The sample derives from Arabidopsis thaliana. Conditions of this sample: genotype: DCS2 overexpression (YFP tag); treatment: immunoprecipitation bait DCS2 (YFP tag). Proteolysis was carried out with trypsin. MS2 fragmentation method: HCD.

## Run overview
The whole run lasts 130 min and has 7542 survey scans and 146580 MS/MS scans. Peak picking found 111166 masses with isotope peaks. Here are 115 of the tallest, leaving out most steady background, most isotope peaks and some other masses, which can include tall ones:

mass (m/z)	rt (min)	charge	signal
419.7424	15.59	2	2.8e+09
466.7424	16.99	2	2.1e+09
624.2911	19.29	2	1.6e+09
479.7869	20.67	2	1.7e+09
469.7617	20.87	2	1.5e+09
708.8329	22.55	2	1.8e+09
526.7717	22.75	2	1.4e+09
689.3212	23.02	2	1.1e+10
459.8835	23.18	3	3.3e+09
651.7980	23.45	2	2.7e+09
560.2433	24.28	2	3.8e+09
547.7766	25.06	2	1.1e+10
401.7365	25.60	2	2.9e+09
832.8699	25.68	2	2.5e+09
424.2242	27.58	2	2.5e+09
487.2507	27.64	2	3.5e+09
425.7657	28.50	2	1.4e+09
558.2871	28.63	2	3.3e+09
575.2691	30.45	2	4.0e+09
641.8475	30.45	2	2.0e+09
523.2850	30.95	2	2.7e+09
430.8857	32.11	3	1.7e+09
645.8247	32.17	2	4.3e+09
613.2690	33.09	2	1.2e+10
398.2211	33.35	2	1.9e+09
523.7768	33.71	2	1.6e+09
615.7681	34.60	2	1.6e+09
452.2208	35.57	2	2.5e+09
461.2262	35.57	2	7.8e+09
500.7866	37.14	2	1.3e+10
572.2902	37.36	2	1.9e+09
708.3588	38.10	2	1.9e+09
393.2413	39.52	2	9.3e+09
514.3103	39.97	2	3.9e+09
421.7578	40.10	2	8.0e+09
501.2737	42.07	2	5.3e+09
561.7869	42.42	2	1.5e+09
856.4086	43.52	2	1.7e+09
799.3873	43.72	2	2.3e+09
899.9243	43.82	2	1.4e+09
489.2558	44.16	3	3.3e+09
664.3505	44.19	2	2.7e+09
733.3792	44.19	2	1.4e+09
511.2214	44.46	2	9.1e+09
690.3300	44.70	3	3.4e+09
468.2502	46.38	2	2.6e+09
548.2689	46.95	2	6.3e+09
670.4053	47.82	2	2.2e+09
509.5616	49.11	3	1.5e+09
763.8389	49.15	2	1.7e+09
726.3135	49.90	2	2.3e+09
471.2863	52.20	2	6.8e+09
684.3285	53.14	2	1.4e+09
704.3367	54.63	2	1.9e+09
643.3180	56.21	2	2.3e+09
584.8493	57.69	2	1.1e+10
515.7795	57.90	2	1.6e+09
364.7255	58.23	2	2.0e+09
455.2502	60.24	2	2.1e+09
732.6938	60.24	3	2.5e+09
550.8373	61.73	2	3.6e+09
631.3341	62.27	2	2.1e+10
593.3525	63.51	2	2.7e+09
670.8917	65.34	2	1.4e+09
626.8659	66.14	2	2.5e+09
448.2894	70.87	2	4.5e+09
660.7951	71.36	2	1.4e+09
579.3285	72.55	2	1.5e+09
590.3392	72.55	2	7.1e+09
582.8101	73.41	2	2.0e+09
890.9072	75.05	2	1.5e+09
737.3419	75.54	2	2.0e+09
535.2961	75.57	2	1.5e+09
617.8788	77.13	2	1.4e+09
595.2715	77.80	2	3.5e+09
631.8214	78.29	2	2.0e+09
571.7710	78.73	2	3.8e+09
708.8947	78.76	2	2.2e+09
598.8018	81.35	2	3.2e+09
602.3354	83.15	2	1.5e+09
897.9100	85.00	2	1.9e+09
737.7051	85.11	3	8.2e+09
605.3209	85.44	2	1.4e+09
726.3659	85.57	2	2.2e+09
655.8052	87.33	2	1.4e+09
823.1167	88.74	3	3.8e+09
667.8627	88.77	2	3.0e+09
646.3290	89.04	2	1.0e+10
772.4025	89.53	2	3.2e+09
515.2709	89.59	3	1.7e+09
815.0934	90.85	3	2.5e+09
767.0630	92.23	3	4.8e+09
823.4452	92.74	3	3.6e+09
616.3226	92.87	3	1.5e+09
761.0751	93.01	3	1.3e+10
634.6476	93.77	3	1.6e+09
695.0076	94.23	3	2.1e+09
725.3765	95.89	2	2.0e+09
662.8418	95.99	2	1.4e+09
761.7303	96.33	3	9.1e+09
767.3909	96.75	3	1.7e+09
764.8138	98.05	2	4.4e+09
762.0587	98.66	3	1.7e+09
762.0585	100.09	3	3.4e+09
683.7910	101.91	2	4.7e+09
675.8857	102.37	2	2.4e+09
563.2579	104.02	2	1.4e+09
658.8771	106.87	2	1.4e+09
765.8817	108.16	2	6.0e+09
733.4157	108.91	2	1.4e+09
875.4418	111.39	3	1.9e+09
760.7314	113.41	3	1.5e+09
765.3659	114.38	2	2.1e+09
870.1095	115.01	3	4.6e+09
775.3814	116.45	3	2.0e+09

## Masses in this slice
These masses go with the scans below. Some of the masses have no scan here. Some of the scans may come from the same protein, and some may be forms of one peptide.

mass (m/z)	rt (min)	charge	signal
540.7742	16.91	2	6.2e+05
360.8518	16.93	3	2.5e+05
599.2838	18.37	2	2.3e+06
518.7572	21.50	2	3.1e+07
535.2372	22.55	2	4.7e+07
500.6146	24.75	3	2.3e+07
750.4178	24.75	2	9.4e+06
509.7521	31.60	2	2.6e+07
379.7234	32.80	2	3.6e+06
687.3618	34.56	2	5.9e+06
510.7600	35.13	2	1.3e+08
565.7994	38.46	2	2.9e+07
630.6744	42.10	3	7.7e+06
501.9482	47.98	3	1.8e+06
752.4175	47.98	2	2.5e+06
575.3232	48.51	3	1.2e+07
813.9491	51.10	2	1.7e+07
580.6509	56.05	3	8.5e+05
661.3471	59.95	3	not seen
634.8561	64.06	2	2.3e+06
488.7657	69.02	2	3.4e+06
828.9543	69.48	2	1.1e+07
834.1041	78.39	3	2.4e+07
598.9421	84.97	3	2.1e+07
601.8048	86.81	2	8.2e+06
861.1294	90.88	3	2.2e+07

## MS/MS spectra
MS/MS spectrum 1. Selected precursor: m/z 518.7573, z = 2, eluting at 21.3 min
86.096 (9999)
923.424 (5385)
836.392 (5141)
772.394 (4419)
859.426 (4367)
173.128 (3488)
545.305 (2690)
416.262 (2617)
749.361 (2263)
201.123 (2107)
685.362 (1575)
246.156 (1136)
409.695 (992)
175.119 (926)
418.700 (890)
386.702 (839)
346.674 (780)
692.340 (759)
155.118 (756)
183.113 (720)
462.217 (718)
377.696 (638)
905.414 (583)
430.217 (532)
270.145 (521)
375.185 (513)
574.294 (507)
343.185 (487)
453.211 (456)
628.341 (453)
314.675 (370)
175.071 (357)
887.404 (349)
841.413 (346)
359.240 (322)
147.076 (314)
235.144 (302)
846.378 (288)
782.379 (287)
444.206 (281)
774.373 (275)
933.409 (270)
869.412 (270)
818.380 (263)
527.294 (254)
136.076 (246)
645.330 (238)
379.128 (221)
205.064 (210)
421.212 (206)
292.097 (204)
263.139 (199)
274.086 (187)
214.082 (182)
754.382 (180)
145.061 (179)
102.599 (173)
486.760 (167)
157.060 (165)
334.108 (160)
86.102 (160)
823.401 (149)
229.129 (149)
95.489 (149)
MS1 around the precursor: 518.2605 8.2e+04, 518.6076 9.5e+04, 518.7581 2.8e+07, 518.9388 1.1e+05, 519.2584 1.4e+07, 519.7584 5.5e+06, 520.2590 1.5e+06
Suggested sequence: ISSGM[Oxidation]EGIAR
Certainty: high
Runners-up: none
Identified fragments: 86.096: imm L/I, 145.061: int. SG, 147.076: int. SS-28, 157.060: int. SS-18, 173.128: a2, 175.071: int. SS, 175.119: y1, 183.113: b2-18, 201.123: b2, 205.064: int. GM[Oxidation], 229.129: y2-17, 246.156: y2, 270.145: b3-18, 274.086: int. SGM[Oxidation]-18, 292.097: int. SGM[Oxidation], 314.675: y6-64^2, 334.108: int. GM[Oxidation]E, 343.185: y7-64^2, 346.674: y6^2, 359.240: y3, 375.185: y7^2, 379.128: int. SSGM[Oxidation], 386.702: y8-64^2, 409.695: y8-18^2, 416.262: y4, 418.700: y8^2, 430.217: y9-64^2, 453.211: y9-18^2, 462.217: y9^2, 486.760: precursor-64^2, 527.294: y5-18, 545.305: y5, 628.341: y6-64, 685.362: y7-64, 692.340: y6, 749.361: y7, 772.394: y8-64, 818.380: y8-18, 836.392: y8, 859.426: y9-64, 905.414: y9-18, 923.424: y9

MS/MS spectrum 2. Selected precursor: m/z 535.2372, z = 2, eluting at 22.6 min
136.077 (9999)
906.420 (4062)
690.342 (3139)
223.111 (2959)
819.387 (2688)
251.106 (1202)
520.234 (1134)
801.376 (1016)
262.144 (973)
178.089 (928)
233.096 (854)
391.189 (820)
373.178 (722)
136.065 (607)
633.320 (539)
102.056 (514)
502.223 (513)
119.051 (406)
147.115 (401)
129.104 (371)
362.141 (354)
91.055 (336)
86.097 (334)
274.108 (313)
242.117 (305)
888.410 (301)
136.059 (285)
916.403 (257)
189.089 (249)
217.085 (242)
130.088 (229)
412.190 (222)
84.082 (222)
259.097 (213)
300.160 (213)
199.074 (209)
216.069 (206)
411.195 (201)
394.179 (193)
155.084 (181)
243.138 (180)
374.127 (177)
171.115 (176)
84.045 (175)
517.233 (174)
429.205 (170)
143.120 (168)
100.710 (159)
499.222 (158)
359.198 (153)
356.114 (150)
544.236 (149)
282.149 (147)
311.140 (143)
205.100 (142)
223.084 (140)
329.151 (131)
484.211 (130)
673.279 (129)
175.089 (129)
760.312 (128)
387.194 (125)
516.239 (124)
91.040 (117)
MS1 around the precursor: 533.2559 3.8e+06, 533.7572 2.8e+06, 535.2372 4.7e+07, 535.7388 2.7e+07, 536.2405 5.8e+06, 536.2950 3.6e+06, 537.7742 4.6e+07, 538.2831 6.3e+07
Suggested sequence: YSEGLEEDK
Certainty: high
Runners-up: none
Identified fragments: 84.045: imm E-18, 84.082: imm K-17, 86.097: imm L/I, 102.056: imm E, 129.104: y1-18, 130.088: y1-17, 136.077: imm Y, 143.120: int. GL-28, 147.115: y1, 171.115: int. GL, 189.089: int. SE-28, 199.074: int. SE-18, 217.085: int. SE, 223.111: a2, 233.096: b2-18, 243.138: int. LE, 251.106: b2, 259.097: int. EE, 262.144: y2, 274.108: int. SEG, 282.149: int. EGL-18, 300.160: int. EGL, 356.114: int. EED-18, 362.141: b3-18, 373.178: y3-18, 374.127: int. EED, 387.194: int. SEGL, 391.189: y3, 429.205: int. EGLE, 502.223: y4-18, 520.234: y4, 633.320: y5, 690.342: y6, 801.376: y7-18, 819.387: y7, 888.410: y8-18, 906.420: y8

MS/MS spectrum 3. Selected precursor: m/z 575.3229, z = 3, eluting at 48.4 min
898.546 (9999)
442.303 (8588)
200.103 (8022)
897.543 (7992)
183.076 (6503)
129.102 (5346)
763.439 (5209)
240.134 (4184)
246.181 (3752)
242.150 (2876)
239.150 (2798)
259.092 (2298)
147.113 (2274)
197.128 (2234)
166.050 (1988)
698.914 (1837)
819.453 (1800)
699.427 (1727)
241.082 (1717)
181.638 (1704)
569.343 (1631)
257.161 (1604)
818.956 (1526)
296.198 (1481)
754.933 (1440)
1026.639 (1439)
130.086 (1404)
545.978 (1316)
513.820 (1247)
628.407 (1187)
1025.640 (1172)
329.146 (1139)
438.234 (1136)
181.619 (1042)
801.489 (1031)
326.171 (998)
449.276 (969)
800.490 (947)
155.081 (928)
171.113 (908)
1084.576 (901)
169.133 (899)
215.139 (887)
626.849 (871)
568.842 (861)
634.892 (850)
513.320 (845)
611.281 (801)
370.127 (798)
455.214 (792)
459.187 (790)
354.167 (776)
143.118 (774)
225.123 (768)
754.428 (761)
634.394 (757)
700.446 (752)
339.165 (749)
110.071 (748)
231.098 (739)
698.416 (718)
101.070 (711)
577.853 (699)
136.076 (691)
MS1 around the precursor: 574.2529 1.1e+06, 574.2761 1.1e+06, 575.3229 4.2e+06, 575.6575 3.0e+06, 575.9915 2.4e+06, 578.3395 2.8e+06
Suggested sequence: AQEEIQKPTASVPVVK
Certainty: high
Runners-up: none
Identified fragments: 101.070: imm Q, 129.102: y1-18, 130.086: y1-17, 147.113: y1, 183.076: b2-17, 200.103: b2, 246.181: y2, 296.198: int. VPV, 329.146: b3, 442.303: y4, 449.276: y9^2, 513.320: y10^2, 568.842: y11-17^2, 628.407: y6, 698.416: y13^2, 754.428: y14-17^2, 800.490: y8, 897.543: y9, 1025.640: y10, 1026.639: y10 M+1

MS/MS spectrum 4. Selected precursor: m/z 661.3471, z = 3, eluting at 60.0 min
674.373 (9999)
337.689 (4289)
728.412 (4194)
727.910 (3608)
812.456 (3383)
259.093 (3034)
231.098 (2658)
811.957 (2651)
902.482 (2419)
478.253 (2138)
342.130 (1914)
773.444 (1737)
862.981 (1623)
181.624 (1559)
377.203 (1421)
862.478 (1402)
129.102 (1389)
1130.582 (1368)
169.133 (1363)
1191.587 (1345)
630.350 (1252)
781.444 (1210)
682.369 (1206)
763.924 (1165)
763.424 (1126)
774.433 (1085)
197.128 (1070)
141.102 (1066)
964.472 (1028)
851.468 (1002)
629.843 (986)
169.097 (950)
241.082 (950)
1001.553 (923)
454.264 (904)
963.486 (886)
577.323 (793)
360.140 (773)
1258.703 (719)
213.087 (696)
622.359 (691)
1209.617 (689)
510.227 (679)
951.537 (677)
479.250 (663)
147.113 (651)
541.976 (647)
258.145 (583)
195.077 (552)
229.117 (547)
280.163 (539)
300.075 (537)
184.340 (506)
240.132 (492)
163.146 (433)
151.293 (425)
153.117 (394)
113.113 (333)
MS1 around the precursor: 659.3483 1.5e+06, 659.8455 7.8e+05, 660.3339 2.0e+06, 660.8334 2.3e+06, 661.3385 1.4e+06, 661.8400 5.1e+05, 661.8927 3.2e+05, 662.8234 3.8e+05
Suggested sequence: EETPAPVKEVEVPVTTEK
Certainty: high
Runners-up: none
Identified fragments: 129.102: y1-18, 141.102: int. PA-28, 147.113: y1, 169.097: int. PA, 169.133: int. PV-28, 197.128: int. PV, 229.117: int. EV, 231.098: a2, 241.082: b2-18, 258.145: y2-18, 259.093: b2, 280.163: y5-18^2, 337.689: y6^2, 342.130: b3-18, 360.140: b3, 377.203: y3, 454.264: int. PVKE, 478.253: y4, 510.227: b5-18, 577.323: y5, 622.359: int. PAPVKE, 629.843: y11^2, 630.350: y11^2 M+1, 674.373: y6, 727.910: y13^2, 728.412: y13^2 M+1, 763.424: y14^2, 763.924: y14^2 M+1, 773.444: y7, 811.957: y15^2, 812.456: y15^2 M+1, 862.478: y16^2, 862.981: y16^2 M+1, 902.482: y8, 963.486: b9-18, 964.472: b9-17, 1001.553: y9, 1130.582: y10, 1191.587: b11-18, 1209.617: b11, 1258.703: y11

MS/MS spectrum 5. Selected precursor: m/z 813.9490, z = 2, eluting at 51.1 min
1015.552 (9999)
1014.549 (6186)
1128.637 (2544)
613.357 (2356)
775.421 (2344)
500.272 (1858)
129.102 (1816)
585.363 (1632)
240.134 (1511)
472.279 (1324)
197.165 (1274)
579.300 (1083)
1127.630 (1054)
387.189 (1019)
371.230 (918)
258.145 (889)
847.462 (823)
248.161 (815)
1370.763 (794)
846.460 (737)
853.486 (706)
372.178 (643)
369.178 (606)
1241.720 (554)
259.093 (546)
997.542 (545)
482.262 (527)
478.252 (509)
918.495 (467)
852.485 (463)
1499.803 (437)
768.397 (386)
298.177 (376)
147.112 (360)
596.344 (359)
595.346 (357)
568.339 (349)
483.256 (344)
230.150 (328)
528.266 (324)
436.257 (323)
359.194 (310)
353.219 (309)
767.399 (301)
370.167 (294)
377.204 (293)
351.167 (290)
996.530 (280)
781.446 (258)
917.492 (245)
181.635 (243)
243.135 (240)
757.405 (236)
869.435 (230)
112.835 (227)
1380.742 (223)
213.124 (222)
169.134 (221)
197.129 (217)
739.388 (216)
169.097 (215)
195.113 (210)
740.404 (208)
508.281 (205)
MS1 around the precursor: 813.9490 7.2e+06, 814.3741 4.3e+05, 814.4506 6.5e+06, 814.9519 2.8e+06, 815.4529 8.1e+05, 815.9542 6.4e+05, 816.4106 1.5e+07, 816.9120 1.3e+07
Suggested sequence: KEEILPAAPVTTETK
Certainty: high
Runners-up: none
Identified fragments: 129.102: y1-18, 147.112: y1, 169.097: int. PA, 169.134: int. PV-28, 197.129: int. PV, 230.150: a2, 240.134: b2-18, 243.135: int. EI, 248.161: y2, 258.145: b2, 259.093: int. EE, 298.177: int. PVT, 353.219: int. LPAA, 359.194: a3, 369.178: b3-18, 372.178: int. EEI, 377.204: y3, 387.189: b3, 436.257: int. PAAPV, 472.279: a4, 478.252: y4, 482.262: b4-18, 500.272: b4, 528.266: int. PVTTE, 579.300: y5, 585.363: a5, 595.346: b5-18, 613.357: b5, 757.405: y7-18, 775.421: y7, 781.446: b7, 846.460: y8, 852.485: b8, 917.492: y9, 996.530: y10-18, 1014.549: y10, 1127.630: y11

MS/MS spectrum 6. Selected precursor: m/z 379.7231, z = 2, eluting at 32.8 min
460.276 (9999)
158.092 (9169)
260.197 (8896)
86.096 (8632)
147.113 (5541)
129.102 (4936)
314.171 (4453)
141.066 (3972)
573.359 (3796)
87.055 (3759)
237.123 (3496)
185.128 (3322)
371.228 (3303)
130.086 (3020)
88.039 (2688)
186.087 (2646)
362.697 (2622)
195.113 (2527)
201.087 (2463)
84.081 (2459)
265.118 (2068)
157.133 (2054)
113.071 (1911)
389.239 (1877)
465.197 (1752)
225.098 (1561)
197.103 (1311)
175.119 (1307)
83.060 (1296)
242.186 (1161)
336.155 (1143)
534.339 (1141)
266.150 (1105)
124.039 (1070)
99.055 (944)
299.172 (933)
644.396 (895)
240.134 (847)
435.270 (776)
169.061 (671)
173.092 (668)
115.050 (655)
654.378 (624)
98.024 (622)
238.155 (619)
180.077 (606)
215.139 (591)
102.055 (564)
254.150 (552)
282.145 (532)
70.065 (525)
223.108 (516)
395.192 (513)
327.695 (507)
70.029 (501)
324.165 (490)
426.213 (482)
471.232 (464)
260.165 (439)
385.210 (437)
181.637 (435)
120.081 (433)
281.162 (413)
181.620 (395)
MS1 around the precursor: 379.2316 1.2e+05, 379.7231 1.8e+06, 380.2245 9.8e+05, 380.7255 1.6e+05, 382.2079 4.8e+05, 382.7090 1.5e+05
Suggested sequence: NALAELK
Certainty: high
Runners-up: none
Identified fragments: 84.081: imm K-17, 86.096: imm L/I, 87.055: a1, 102.055: imm E, 129.102: y1-18, 130.086: y1-17, 147.113: y1, 157.133: int. AL-28, 158.092: a2, 169.061: b2-17, 173.092: int. AE-28, 185.128: int. AL, 186.087: b2, 201.087: int. AE, 242.186: y2-18, 260.197: y2, 281.162: b3-18, 282.145: b3-17, 299.172: b3, 314.171: int. LAE, 371.228: y3-18, 385.210: int. ALAE, 389.239: y3, 460.276: y4, 573.359: y5, 644.396: y6

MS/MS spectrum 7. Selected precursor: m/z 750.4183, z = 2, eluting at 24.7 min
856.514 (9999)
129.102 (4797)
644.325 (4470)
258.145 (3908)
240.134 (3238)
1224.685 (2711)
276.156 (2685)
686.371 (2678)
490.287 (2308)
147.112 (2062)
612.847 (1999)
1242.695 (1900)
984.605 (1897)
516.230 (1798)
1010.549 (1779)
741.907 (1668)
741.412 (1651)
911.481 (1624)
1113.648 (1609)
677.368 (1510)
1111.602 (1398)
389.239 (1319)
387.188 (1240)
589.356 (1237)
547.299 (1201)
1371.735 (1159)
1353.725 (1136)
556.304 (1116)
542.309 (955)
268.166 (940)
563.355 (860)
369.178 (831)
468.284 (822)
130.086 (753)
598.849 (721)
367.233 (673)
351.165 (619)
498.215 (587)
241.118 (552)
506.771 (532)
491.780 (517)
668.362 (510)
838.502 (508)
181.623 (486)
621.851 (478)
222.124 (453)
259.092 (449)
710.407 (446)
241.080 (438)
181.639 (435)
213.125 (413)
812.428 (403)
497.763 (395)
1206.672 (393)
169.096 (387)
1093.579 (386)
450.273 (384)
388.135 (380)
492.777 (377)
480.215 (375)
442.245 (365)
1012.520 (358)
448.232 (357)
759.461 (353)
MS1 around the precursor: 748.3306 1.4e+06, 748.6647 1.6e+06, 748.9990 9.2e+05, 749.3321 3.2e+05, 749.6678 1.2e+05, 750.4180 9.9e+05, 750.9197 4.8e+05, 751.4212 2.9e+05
Suggested sequence: KEEEKPAVVTIEK
Certainty: high
Runners-up: none
Identified fragments: 129.102: y1-18, 130.086: y1-17, 147.112: y1, 169.096: int. PA, 240.134: b2-18, 241.080: int. EE-18, 241.118: b2-17, 258.145: b2, 259.092: int. EE, 268.166: int. PAV, 276.156: y2, 367.233: int. PAVV, 369.178: b3-18, 387.188: b3, 388.135: int. EEE, 389.239: y3, 468.284: int. PAVVT, 490.287: y4, 498.215: b4-18, 516.230: b4, 547.299: b10-18^2, 556.304: b10^2, 589.356: y5, 612.847: b11^2, 621.851: y11^2, 644.325: b5, 668.362: b12-18^2, 677.368: b12^2, 686.371: y12^2, 741.412: precursor-18^2, 741.907: precursor-17^2, 759.461: y7, 838.502: y8-18, 856.514: y8, 911.481: b8, 984.605: y9, 1010.549: b9, 1093.579: b10-18, 1111.602: b10, 1113.648: y10, 1206.672: b11-18, 1224.685: b11, 1242.695: y11, 1353.725: b12, 1371.735: y12

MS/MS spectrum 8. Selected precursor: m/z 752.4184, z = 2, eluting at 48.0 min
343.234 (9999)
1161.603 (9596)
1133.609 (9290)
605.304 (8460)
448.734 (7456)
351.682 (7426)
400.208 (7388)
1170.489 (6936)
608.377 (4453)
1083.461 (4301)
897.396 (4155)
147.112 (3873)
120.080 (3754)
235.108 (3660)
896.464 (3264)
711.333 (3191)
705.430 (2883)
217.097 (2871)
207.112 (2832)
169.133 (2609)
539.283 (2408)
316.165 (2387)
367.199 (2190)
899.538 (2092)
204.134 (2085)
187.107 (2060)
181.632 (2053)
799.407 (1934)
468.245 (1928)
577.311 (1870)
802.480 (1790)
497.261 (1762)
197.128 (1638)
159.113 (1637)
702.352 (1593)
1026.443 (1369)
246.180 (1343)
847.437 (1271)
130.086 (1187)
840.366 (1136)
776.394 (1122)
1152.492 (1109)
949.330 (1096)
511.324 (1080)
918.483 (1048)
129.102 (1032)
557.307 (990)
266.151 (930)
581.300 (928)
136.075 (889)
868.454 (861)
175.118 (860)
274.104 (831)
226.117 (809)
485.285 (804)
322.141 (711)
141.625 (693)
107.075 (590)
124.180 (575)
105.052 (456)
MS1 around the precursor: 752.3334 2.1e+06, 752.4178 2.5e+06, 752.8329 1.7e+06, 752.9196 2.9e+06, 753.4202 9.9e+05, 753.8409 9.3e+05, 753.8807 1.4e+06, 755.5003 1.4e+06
Suggested sequence: REFTAPPPPPAPVK
Certainty: high
Runners-up: none
Identified fragments: 120.080: imm F, 129.102: y1-18, 130.086: y1-17, 147.112: y1, 169.133: int. PV-28, 197.128: int. PV, 246.180: y2, 266.151: int. APP, 343.234: y3, 367.199: int. TAPP, 400.208: b7^2, 448.734: b8^2, 497.261: b9^2, 511.324: y5, 557.307: int. PPPPPA, 577.311: a5, 581.300: b11^2, 605.304: b5, 608.377: y6, 702.352: b6, 705.430: y7, 799.407: b7, 802.480: y8, 896.464: b8, 899.538: y9, 1133.609: a11, 1161.603: b11

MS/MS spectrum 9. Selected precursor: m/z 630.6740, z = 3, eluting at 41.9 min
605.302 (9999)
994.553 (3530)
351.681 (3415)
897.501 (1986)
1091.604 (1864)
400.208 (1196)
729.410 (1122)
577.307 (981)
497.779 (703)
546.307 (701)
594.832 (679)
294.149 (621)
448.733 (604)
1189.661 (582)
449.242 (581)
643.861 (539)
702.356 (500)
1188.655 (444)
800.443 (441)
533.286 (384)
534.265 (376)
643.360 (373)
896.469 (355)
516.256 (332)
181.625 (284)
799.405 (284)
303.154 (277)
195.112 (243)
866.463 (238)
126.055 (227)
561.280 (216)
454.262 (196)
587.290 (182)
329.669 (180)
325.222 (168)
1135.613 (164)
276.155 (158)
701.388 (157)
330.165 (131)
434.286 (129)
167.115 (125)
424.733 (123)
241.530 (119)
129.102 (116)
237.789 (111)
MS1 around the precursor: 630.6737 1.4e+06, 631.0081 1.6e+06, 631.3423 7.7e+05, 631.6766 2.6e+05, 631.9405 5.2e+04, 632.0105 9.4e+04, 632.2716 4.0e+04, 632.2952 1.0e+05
Against scan 8, this peptide measures about 386.18 Da heavier. The peaks in common include that scan's b5, b6, b7, b7^2, b8 and b8^2. Moved by the same mass: that scan's y1 to 533.286 (y4 here), y3 to 729.410 (y6 here), y5 to 897.501 (y8 here), y6 to 994.553 (y9 here), y7 to 1091.604 (y10 here).
Suggested sequence: REFTAPPPPPAPVKEEK
Certainty: high
Runners-up: none
Identified fragments: 129.102: y1-18, 195.112: int. PP, 276.155: y2, 294.149: b5-18^2, 303.154: b5^2, 325.222: int. PVK, 351.681: b6^2, 400.208: b7^2, 448.733: b8^2, 454.262: int. PVKE, 497.779: y9^2, 516.256: b4-18, 533.286: y4, 534.265: b4, 546.307: y10^2, 577.307: a5, 587.290: b5-18, 594.832: y11^2, 605.302: b5, 643.360: y12^2, 643.861: y12^2 M+1, 702.356: b6, 729.410: y6, 799.405: b7, 800.443: y7, 896.469: b8, 897.501: y8, 994.553: y9, 1091.604: y10, 1188.655: y11, 1189.661: y11 M+1

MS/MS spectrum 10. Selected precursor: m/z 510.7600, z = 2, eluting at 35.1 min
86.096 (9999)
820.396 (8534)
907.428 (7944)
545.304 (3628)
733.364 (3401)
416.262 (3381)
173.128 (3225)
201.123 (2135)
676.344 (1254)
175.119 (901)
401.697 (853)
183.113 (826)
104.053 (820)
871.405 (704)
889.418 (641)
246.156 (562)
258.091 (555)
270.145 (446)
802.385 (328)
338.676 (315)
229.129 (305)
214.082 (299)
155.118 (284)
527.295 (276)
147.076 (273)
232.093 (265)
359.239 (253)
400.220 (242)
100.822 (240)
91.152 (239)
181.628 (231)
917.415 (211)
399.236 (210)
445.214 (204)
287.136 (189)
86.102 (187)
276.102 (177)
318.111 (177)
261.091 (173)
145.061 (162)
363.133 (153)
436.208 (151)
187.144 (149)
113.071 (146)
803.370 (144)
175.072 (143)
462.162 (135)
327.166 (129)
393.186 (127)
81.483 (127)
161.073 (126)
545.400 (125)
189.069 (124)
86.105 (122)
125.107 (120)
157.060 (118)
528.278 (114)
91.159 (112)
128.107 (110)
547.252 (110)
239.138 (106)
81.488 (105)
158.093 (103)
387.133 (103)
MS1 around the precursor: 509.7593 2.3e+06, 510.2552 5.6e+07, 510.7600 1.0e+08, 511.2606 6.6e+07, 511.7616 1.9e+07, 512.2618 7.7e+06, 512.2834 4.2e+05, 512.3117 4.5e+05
Compared with scan 1, the neutral mass is about 15.99 Da lighter. The peaks in common include that scan's b2, y1, y2, y3, y4 and y5. Moved by the same mass, divided by the ion's charge: that scan's y6 to 676.344, y6^2 to 338.676, y7 to 733.364, y8 to 820.396, y9 to 907.428.
Suggested sequence: ISSGMEGIAR
Certainty: high
Runners-up: none
Identified fragments: 86.096: imm L/I, 104.053: imm M, 145.061: int. SG, 147.076: int. SS-28, 157.060: int. SS-18, 158.093: y1-17, 161.073: int. GM-28, 173.128: a2, 175.072: int. SS, 175.119: y1, 183.113: b2-18, 189.069: int. GM, 201.123: b2, 214.082: int. SSG-18, 229.129: y2-17, 232.093: int. SSG, 246.156: y2, 258.091: int. SGM-18, 261.091: int. ME, 270.145: b3-18, 276.102: int. SGM, 318.111: int. GME, 327.166: b4-18, 338.676: y6^2, 359.239: y3, 363.133: int. SSGM, 399.236: y4-17, 401.697: y8-18^2, 416.262: y4, 445.214: y9-18^2, 527.295: y5-18, 528.278: y5-17, 545.304: y5, 676.344: y6, 733.364: y7, 802.385: y8-18, 803.370: y8-17, 820.396: y8, 889.418: y9-18, 907.428: y9

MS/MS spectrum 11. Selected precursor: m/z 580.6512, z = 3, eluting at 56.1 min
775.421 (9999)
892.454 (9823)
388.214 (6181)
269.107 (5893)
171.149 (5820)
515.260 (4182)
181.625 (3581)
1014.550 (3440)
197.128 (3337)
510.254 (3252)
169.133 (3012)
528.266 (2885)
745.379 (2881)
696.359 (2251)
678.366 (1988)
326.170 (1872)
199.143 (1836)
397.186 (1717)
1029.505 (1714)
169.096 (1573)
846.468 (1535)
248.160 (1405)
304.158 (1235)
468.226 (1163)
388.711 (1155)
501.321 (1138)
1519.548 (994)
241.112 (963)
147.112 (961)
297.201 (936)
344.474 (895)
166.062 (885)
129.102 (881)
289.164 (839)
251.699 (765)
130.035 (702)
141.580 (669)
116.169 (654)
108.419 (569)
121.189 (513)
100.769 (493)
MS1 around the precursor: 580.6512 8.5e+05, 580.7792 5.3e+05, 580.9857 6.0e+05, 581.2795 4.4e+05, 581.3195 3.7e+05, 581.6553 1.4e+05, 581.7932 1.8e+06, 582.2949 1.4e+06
Suggested sequence: VVPVETTPAAPVTTETK
Certainty: fairly high
Runners-up: none
Identified fragments: 129.102: y1-18, 147.112: y1, 171.149: a2, 199.143: b2, 248.160: y2, 326.170: int. PVE, 388.214: y7^2, 528.266: int. PVETT, 678.366: y6, 775.421: y7, 846.468: y8, 1014.550: y10

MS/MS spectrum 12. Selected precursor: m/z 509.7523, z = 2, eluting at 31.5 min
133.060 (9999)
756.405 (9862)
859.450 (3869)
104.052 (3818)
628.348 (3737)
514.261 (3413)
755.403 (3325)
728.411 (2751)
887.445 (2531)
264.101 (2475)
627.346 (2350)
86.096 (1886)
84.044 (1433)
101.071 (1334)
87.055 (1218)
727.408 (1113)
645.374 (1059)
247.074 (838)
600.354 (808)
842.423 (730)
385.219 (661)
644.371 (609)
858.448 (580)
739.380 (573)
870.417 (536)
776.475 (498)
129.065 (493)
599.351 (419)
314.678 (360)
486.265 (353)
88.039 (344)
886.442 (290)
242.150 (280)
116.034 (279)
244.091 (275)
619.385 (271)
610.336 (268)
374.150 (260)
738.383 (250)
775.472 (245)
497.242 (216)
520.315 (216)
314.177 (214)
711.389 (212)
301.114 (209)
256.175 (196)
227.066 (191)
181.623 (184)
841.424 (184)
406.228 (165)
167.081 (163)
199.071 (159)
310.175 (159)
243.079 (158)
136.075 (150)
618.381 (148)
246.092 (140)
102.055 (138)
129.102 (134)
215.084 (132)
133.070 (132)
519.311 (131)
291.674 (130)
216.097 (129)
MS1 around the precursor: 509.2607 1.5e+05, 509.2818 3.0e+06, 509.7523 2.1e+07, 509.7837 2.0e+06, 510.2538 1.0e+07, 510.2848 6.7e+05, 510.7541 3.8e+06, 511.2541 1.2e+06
Suggested sequence: RVEELQMN
Certainty: high
Runners-up: none
Identified fragments: 84.044: imm E-18, 86.096: imm L/I, 87.055: imm N, 101.071: imm Q, 102.055: imm E, 104.052: imm M, 116.034: y1-17, 133.060: y1, 242.150: int. LQ, 246.092: y2-18, 247.074: y2-17, 256.175: b2, 264.101: y2, 314.177: b5^2, 374.150: y3-18, 385.219: b3, 486.265: a4, 514.261: b4, 599.351: a5, 627.346: b5, 727.408: a6, 738.383: b6-17, 755.403: b6, 858.448: a7, 886.442: b7

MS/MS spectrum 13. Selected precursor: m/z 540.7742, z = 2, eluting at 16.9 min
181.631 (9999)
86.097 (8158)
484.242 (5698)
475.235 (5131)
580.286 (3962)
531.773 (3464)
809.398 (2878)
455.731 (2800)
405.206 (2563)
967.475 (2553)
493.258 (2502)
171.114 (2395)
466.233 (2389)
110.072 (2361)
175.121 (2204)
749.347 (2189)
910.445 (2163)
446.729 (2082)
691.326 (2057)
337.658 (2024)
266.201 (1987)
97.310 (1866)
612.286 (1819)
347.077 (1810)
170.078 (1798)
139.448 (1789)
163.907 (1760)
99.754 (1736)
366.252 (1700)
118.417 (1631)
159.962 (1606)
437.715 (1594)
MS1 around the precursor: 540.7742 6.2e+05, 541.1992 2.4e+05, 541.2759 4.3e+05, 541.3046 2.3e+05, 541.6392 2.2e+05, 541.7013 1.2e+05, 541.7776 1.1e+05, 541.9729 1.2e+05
Suggested sequence: LGTTQSHHSL
Certainty: high
Runners-up: none
Identified fragments: 86.097: imm L/I, 110.072: imm H, 171.114: b2, 405.206: y7^2, 446.729: y8-18^2, 455.731: y8^2, 466.233: b9-18^2, 475.235: b9^2, 484.242: y9^2, 493.258: y4, 531.773: precursor-18^2, 580.286: y5, 691.326: y6-17, 809.398: y7, 910.445: y8, 967.475: y9

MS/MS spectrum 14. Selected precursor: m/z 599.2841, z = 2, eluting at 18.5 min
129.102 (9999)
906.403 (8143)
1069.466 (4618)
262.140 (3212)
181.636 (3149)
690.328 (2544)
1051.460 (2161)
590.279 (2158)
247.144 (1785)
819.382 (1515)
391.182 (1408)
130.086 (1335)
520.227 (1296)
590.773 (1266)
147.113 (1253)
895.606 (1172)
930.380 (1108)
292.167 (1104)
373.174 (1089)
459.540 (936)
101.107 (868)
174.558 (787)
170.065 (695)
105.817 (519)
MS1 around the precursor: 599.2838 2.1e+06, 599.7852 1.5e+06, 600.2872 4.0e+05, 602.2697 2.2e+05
Relative to scan 2, this peptide measures about 128.09 Da heavier. Recurring here: scan 2's y1, y2, y3, y4, y6, y7 and y8.
Suggested sequence: KYSEGLEEDK
Certainty: high
Runners-up: none
Identified fragments: 101.107: a1, 129.102: y1-18, 130.086: y1-17, 147.113: y1, 262.140: y2, 292.167: b2, 373.174: y3-18, 391.182: y3, 520.227: y4, 590.279: precursor-18^2, 590.773: precursor-17^2, 690.328: y6, 819.382: y7, 906.403: y8, 1051.460: b9, 1069.466: y9

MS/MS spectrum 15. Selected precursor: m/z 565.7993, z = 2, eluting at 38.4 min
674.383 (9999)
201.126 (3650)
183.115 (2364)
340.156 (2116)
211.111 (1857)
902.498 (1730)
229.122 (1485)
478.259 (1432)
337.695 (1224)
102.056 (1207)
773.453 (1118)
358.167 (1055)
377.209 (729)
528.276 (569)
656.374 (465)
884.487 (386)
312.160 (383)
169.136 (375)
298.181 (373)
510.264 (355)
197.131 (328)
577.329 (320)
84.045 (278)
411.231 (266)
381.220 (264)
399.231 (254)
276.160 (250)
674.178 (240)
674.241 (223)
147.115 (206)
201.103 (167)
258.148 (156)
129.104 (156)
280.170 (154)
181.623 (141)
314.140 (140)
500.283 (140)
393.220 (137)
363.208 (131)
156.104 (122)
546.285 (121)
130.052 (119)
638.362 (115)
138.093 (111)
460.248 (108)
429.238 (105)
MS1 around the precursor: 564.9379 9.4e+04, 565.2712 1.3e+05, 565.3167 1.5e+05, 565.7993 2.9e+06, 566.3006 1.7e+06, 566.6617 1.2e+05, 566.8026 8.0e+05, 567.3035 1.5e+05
Relative to scan 4, this peptide measures about 851.44 Da lighter. The peaks in common include that scan's y1, y3, y4, y5, y6, y6^2, y7 and y8.
Suggested sequence: EVEVPVTTEK
Certainty: high
Runners-up: none
Identified fragments: 84.045: imm E-18, 102.056: a1, 129.104: y1-18, 147.115: y1, 169.136: int. VP-28, 197.131: int. VP, 201.126: a2, 211.111: b2-18, 229.122: b2, 258.148: y2-18, 276.160: y2, 280.170: int. PVT-18, 298.181: int. PVT, 337.695: y6^2, 340.156: b3-18, 358.167: b3, 377.209: y3, 399.231: int. PVTT, 460.248: y4-18, 478.259: y4, 528.276: int. PVTTE, 577.329: y5, 656.374: y6-18, 674.383: y6, 773.453: y7, 884.487: y8-18, 902.498: y8

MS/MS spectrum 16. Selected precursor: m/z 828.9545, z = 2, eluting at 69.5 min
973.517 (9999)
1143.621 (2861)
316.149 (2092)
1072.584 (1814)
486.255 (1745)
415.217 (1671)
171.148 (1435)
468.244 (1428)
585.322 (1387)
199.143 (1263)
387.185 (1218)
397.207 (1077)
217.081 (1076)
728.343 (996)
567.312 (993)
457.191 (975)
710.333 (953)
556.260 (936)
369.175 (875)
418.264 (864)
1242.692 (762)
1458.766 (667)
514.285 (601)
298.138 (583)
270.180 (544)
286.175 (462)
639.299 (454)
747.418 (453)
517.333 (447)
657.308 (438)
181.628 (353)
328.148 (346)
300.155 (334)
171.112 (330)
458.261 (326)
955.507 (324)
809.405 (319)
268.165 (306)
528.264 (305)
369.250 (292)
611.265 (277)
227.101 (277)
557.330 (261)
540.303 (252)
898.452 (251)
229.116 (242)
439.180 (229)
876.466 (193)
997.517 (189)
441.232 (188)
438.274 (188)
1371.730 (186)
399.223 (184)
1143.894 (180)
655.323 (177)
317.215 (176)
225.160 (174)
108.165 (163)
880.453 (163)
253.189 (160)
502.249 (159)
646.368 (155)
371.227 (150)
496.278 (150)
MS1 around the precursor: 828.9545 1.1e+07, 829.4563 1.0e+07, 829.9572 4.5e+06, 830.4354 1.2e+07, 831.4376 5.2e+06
Suggested sequence: VVSEVAVPETEVTAVK
Certainty: high
Runners-up: none
Identified fragments: 171.112: int. VA, 171.148: a2, 199.143: b2, 217.081: int. SE, 227.101: int. PE, 229.116: int. EV, 268.165: b3-18, 270.180: int. VAV, 286.175: b3, 298.138: int. VSE-18, 300.155: int. EVA, 316.149: int. VSE, 317.215: y3, 328.148: int. PET, 371.227: int. VTAV, 387.185: int. SEVA, 397.207: b4-18, 399.223: int. EVAV, 415.217: b4, 418.264: y4, 457.191: int. PETE, 496.278: b5-18, 514.285: b5, 517.333: y5, 556.260: int. PETEV, 557.330: a6, 567.312: b6-18, 585.322: b6, 646.368: y6, 657.308: int. PETEVT, 747.418: y7, 876.466: y8, 955.507: y9-18, 973.517: y9, 1072.584: y10, 1143.621: y11, 1242.692: y12, 1371.730: y13, 1458.766: y14

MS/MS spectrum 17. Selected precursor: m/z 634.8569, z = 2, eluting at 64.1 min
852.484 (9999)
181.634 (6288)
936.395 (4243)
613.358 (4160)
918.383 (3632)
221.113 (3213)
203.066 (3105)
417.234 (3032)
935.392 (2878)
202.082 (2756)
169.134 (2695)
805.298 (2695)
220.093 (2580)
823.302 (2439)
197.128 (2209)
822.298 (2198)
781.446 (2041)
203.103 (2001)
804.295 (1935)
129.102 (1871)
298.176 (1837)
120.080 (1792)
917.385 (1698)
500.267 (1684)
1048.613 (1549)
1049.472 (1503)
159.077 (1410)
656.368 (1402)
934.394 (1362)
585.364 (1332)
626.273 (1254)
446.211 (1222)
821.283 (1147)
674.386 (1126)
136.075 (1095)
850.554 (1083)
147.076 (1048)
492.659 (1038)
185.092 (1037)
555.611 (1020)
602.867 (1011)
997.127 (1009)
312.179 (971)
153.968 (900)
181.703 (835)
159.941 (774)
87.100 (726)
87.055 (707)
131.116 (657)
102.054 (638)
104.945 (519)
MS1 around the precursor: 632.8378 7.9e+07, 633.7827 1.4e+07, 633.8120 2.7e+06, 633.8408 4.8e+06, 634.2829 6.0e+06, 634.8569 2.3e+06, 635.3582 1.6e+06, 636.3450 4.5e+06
Against scan 5, the neutral mass is about 358.18 Da lighter. Shared peaks include that scan's b4, b5, b7 and b8. Moved by the same mass: that scan's y5 to 221.113 (y2 here), y7 to 417.234 (y4 here), y10 to 656.368 (y7 here).
Suggested sequence: KEEILPAAPVTT
Certainty: medium
Runners-up: none
Identified fragments: 102.054: y1-18, 203.103: y2-18, 221.113: y2, 298.176: int. PVT, 417.234: y4, 500.267: b4, 585.364: a5, 613.358: b5, 656.368: y7, 781.446: b7, 852.484: b8, 1048.613: b10

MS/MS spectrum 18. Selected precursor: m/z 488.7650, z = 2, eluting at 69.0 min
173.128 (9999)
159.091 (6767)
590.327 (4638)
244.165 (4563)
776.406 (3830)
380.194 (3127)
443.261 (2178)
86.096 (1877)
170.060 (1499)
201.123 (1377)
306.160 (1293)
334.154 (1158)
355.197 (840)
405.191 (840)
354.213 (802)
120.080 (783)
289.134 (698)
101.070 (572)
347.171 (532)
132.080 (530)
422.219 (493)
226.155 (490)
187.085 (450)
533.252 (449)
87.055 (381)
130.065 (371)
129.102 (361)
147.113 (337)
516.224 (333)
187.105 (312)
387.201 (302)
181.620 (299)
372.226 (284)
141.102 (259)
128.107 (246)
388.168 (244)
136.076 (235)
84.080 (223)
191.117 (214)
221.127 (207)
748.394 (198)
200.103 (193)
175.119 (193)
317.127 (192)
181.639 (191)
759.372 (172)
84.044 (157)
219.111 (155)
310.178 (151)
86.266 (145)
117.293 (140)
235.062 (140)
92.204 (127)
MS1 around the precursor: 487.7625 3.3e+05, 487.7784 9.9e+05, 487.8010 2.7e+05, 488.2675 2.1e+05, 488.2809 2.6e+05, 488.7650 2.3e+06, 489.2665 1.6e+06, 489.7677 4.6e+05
Suggested sequence: SLWFAQPK
Certainty: high
Runners-up: none
Identified fragments: 84.044: imm Q-17, 84.080: imm K-17, 86.096: imm L/I, 101.070: imm Q, 120.080: imm F, 129.102: y1-18, 147.113: y1, 159.091: imm W, 173.128: a2, 191.117: int. FA-28, 200.103: int. AQ, 201.123: b2, 219.111: int. FA, 226.155: y2-18, 244.165: y2, 306.160: int. WF-28, 334.154: int. WF, 347.171: int. FAQ, 354.213: y3-18, 355.197: y3-17, 372.226: y3, 380.194: y6-17^2, 387.201: b3, 405.191: int. WFA, 443.261: y4, 533.252: int. WFAQ, 590.327: y5, 759.372: y6-17, 776.406: y6

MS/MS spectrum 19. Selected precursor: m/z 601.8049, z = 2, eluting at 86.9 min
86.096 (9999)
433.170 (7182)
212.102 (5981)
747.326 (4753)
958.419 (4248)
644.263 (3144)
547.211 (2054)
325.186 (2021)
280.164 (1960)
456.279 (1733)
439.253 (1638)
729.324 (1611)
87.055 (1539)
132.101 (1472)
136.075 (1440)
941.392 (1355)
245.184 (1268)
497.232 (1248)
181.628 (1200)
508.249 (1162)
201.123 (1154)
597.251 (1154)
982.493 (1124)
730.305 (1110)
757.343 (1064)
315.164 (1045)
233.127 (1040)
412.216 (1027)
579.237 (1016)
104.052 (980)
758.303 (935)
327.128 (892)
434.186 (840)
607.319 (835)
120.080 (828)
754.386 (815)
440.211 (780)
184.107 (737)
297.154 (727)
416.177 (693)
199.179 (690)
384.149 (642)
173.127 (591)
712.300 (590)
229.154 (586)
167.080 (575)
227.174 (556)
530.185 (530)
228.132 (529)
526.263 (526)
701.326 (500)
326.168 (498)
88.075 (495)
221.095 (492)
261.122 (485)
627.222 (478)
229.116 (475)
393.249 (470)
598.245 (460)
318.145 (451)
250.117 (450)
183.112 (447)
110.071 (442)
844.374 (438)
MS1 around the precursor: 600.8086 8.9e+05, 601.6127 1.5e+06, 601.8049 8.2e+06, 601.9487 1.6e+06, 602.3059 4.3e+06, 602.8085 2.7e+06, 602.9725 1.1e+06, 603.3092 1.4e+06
Suggested sequence: ISNPYGDPNIL
Certainty: high
Runners-up: none
Identified fragments: 86.096: imm L/I, 87.055: imm N, 132.101: y1, 136.075: imm Y, 173.127: a2, 183.112: b2-18, 184.107: int. NP-28, 201.123: b2, 212.102: int. NP, 227.174: y2-18, 228.132: int. NI, 233.127: int. PY-28, 245.184: y2, 261.122: int. PY, 297.154: b3-18, 315.164: b3, 318.145: int. PYG, 325.186: int. PNI, 327.128: int. DPN, 384.149: int. GDPN, 412.216: b4, 433.170: int. PYGD, 439.253: y4-17, 440.211: int. DPNI, 456.279: y4, 644.263: int. PYGDPN, 730.305: b7-17, 747.326: b7, 844.374: b8, 941.392: b9-17, 958.419: b9

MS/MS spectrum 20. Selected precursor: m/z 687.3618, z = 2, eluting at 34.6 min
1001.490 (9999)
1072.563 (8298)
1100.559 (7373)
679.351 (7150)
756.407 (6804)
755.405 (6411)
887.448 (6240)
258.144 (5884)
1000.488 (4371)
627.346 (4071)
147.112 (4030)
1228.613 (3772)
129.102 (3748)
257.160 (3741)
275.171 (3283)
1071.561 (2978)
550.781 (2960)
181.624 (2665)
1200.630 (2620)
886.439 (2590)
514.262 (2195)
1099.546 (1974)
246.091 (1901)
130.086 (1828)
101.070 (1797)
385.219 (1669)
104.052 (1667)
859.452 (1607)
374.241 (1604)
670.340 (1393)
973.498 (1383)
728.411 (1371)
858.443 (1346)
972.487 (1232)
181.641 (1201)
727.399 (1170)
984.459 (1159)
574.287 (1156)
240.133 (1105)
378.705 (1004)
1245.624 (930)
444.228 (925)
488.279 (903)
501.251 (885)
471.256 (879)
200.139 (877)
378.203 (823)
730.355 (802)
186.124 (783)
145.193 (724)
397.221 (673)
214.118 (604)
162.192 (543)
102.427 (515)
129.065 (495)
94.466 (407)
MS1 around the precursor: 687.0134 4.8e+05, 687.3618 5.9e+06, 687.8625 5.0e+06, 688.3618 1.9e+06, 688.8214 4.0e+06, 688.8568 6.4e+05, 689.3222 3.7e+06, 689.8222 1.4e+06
Against scan 12, this peptide measures about 355.22 Da heavier. The peaks in common include that scan's b3, b4, b5, b6 and b7. Moved by the same mass: that scan's y1 to 488.279 (y4 here).
Suggested sequence: RVEELQMNVQK
Certainty: high
Runners-up: none
Identified fragments: 101.070: imm Q, 104.052: imm M, 129.102: y1-18, 130.086: y1-17, 147.112: y1, 186.124: int. NV-28, 214.118: int. NV, 246.091: int. MN, 257.160: y2-18, 258.144: y2-17, 275.171: y2, 374.241: y3, 378.203: b6^2, 385.219: b3, 471.256: y4-17, 488.279: y4, 514.262: b4, 550.781: y9-18^2, 627.346: b5, 730.355: y6-17, 755.405: b6, 858.443: a7, 886.439: b7, 972.487: y8-17, 973.498: y8-17 M+1, 1000.488: b8, 1071.561: a9, 1099.546: b9

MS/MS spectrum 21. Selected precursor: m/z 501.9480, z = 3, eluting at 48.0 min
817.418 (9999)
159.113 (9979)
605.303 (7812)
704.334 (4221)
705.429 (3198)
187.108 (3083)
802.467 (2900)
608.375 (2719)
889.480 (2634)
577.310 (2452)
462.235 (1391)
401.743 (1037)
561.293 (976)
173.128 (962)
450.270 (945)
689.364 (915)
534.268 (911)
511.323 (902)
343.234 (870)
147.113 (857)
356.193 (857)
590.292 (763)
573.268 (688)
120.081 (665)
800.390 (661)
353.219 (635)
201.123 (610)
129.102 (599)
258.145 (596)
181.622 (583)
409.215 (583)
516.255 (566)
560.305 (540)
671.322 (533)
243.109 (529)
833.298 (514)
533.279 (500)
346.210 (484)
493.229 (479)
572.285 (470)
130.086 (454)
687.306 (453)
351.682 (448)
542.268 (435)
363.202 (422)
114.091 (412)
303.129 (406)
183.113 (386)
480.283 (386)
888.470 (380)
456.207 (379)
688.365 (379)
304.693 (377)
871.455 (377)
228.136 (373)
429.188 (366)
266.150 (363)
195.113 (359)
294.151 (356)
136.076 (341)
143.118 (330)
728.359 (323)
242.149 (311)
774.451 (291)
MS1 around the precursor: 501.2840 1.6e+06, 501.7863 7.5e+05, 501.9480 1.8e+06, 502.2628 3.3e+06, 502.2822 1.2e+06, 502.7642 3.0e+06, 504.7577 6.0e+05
Same neutral mass as scan 8, at another charge and at about the same time. The peaks in common include scan 8's b5, y1, y3, y5, y6 and y7.
Suggested sequence: REFTAPPPPPAPVK
Certainty: high
Runners-up: none
Identified fragments: 120.081: imm F, 129.102: y1-18, 130.086: y1-17, 147.113: y1, 266.150: int. APP, 294.151: b5-18^2, 304.693: y6^2, 343.234: y3, 351.682: b6^2, 353.219: y7^2, 363.202: int. APPP, 401.743: y8^2, 450.270: y9^2, 511.323: y5, 516.255: b4-18, 534.268: b4, 577.310: a5, 605.303: b5, 608.375: y6, 705.429: y7

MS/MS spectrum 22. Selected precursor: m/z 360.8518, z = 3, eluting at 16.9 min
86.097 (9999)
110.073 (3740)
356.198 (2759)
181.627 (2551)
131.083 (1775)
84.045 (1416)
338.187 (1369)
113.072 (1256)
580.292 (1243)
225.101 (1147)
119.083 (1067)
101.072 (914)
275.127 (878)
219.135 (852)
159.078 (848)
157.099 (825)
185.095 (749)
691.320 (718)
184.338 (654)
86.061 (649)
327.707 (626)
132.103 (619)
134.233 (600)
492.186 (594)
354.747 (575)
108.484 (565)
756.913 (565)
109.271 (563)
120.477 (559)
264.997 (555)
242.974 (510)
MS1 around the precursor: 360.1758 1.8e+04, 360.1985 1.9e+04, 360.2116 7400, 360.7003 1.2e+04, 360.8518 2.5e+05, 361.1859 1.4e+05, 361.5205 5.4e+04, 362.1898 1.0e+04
Suggested sequence: LGTTQSHHSL
Certainty: medium
Runners-up: none
Identified fragments: 84.045: imm Q-17, 86.097: imm L/I, 101.072: imm Q, 110.073: imm H, 131.083: int. GT-28, 132.103: y1, 159.078: int. GT, 219.135: y2, 275.127: int. HH, 338.187: y3-18, 356.198: y3, 580.292: y5, 691.320: y6-17

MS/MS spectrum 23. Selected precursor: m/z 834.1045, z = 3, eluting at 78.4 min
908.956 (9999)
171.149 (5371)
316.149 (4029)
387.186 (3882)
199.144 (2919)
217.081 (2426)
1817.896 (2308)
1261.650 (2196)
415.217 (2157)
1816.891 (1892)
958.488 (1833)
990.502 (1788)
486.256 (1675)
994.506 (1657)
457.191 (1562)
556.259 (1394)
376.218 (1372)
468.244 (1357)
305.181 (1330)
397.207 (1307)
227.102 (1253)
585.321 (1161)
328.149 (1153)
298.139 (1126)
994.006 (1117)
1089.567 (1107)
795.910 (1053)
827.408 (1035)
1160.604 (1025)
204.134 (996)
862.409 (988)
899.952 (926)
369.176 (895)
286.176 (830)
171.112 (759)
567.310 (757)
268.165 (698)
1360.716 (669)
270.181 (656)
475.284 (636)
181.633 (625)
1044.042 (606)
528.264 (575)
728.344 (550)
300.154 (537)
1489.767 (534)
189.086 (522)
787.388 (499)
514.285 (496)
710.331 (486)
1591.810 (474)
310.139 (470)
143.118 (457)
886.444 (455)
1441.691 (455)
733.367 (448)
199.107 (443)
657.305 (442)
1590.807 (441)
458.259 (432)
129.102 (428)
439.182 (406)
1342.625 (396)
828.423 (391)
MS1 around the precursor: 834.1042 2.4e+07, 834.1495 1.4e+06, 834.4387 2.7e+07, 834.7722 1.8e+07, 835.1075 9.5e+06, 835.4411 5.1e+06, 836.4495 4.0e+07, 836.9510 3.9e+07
Compared with scan 16, the neutral mass is about 843.40 Da heavier. Recurring here: that scan's b2, b3, b4, b5 and b6. Shifted by that mass: that scan's y3 to 1160.604 (y11 here), y4 to 1261.650 (y12 here), y5 to 1360.716 (y13 here), y6 to 1489.767 (y14 here), y7 to 1590.807 (y15 here).
Suggested sequence: VVSEVAVPETEVTAVKEEEVATGK
Certainty: high
Runners-up: none
Identified fragments: 129.102: y1-18, 143.118: int. VA-28, 171.112: int. VA, 171.149: a2, 189.086: int. SE-28, 199.107: int. PE-28, 199.144: b2, 204.134: y2, 217.081: int. SE, 227.102: int. PE, 268.165: b3-18, 270.181: int. VAV, 286.176: b3, 298.139: int. VSE-18, 300.154: int. EVA, 305.181: y3, 310.139: int. PET-18, 316.149: int. VSE, 328.149: int. PET, 369.176: int. KEE-18, 376.218: y4, 387.186: int. KEE, 397.207: b4-18, 415.217: b4, 457.191: int. PETE, 458.259: y5-17, 475.284: y5, 486.256: int. VKEE, 514.285: b5, 556.259: int. PETEV, 567.310: b6-18, 585.321: b6, 657.305: int. PETEVT, 733.367: y7, 787.388: y15-17^2, 795.910: y15^2, 828.423: precursor-17^3, 862.409: y8, 899.952: y17-18^2, 908.956: y17^2, 958.488: y18^2, 990.502: y9, 994.006: y19^2, 994.506: y19^2 M+1, 1089.567: y10, 1160.604: y11, 1261.650: y12, 1360.716: y13, 1489.767: y14, 1590.807: y15, 1591.810: y15 M+1, 1816.891: y17, 1817.896: y17 M+1

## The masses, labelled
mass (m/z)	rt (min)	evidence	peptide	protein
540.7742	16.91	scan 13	LGTTQSHHSL	rps3
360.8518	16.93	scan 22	LGTTQSHHSL (uncertain)	rps3, if the peptide is right
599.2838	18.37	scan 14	KYSEGLEEDK	rps3
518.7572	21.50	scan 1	ISSGM[Oxidation]EGIAR	rps3
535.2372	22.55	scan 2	YSEGLEEDK	rps3
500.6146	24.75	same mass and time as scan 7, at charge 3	KEEEKPAVVTIEK	PATL2
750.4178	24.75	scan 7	KEEEKPAVVTIEK	PATL2
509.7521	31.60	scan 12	RVEELQMN	rps3
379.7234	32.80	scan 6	NALAELK	PATL2
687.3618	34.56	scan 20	RVEELQMNVQK	rps3
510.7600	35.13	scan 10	ISSGMEGIAR	rps3
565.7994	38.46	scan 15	EVEVPVTTEK	PATL2
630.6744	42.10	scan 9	REFTAPPPPPAPVKEEK	PATL2
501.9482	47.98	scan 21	REFTAPPPPPAPVK	PATL2
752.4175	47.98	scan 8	REFTAPPPPPAPVK	PATL2
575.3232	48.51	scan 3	AQEEIQKPTASVPVVK	PATL2
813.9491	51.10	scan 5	KEEILPAAPVTTETK	PATL2
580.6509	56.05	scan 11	VVPVETTPAAPVTTETK	PATL2
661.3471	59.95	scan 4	EETPAPVKEVEVPVTTEK	PATL2
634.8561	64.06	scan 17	KEEILPAAPVTT (uncertain)	PATL2, if the peptide is right
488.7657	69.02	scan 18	SLWFAQPK	rps3
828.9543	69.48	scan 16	VVSEVAVPETEVTAVK	PATL2
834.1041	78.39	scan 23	VVSEVAVPETEVTAVKEEEVATGK	PATL2
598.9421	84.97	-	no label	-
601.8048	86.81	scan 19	ISNPYGDPNIL	rps3
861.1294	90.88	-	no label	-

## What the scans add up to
- Scans 1, 2, 10, 12, 13, 14, 18, 19 and 20: 8 peptides of Small ribosomal subunit protein uS3c (rps3, P56798). These scans cover residues 12-37, 53-62, 91-101 and 117-127 of its 218 residues. Scan 22 may belong here too.
- Scans 3, 4, 5, 6, 7, 8, 9, 11, 15, 16, 21 and 23: 11 peptides of Patellin-2 (PATL2, Q56ZI2). These scans cover residues 2-35, 49-72, 96-102, 112-128, 211-225, 230-246 and 302-314 of its 683 residues. Scan 17 may belong here too.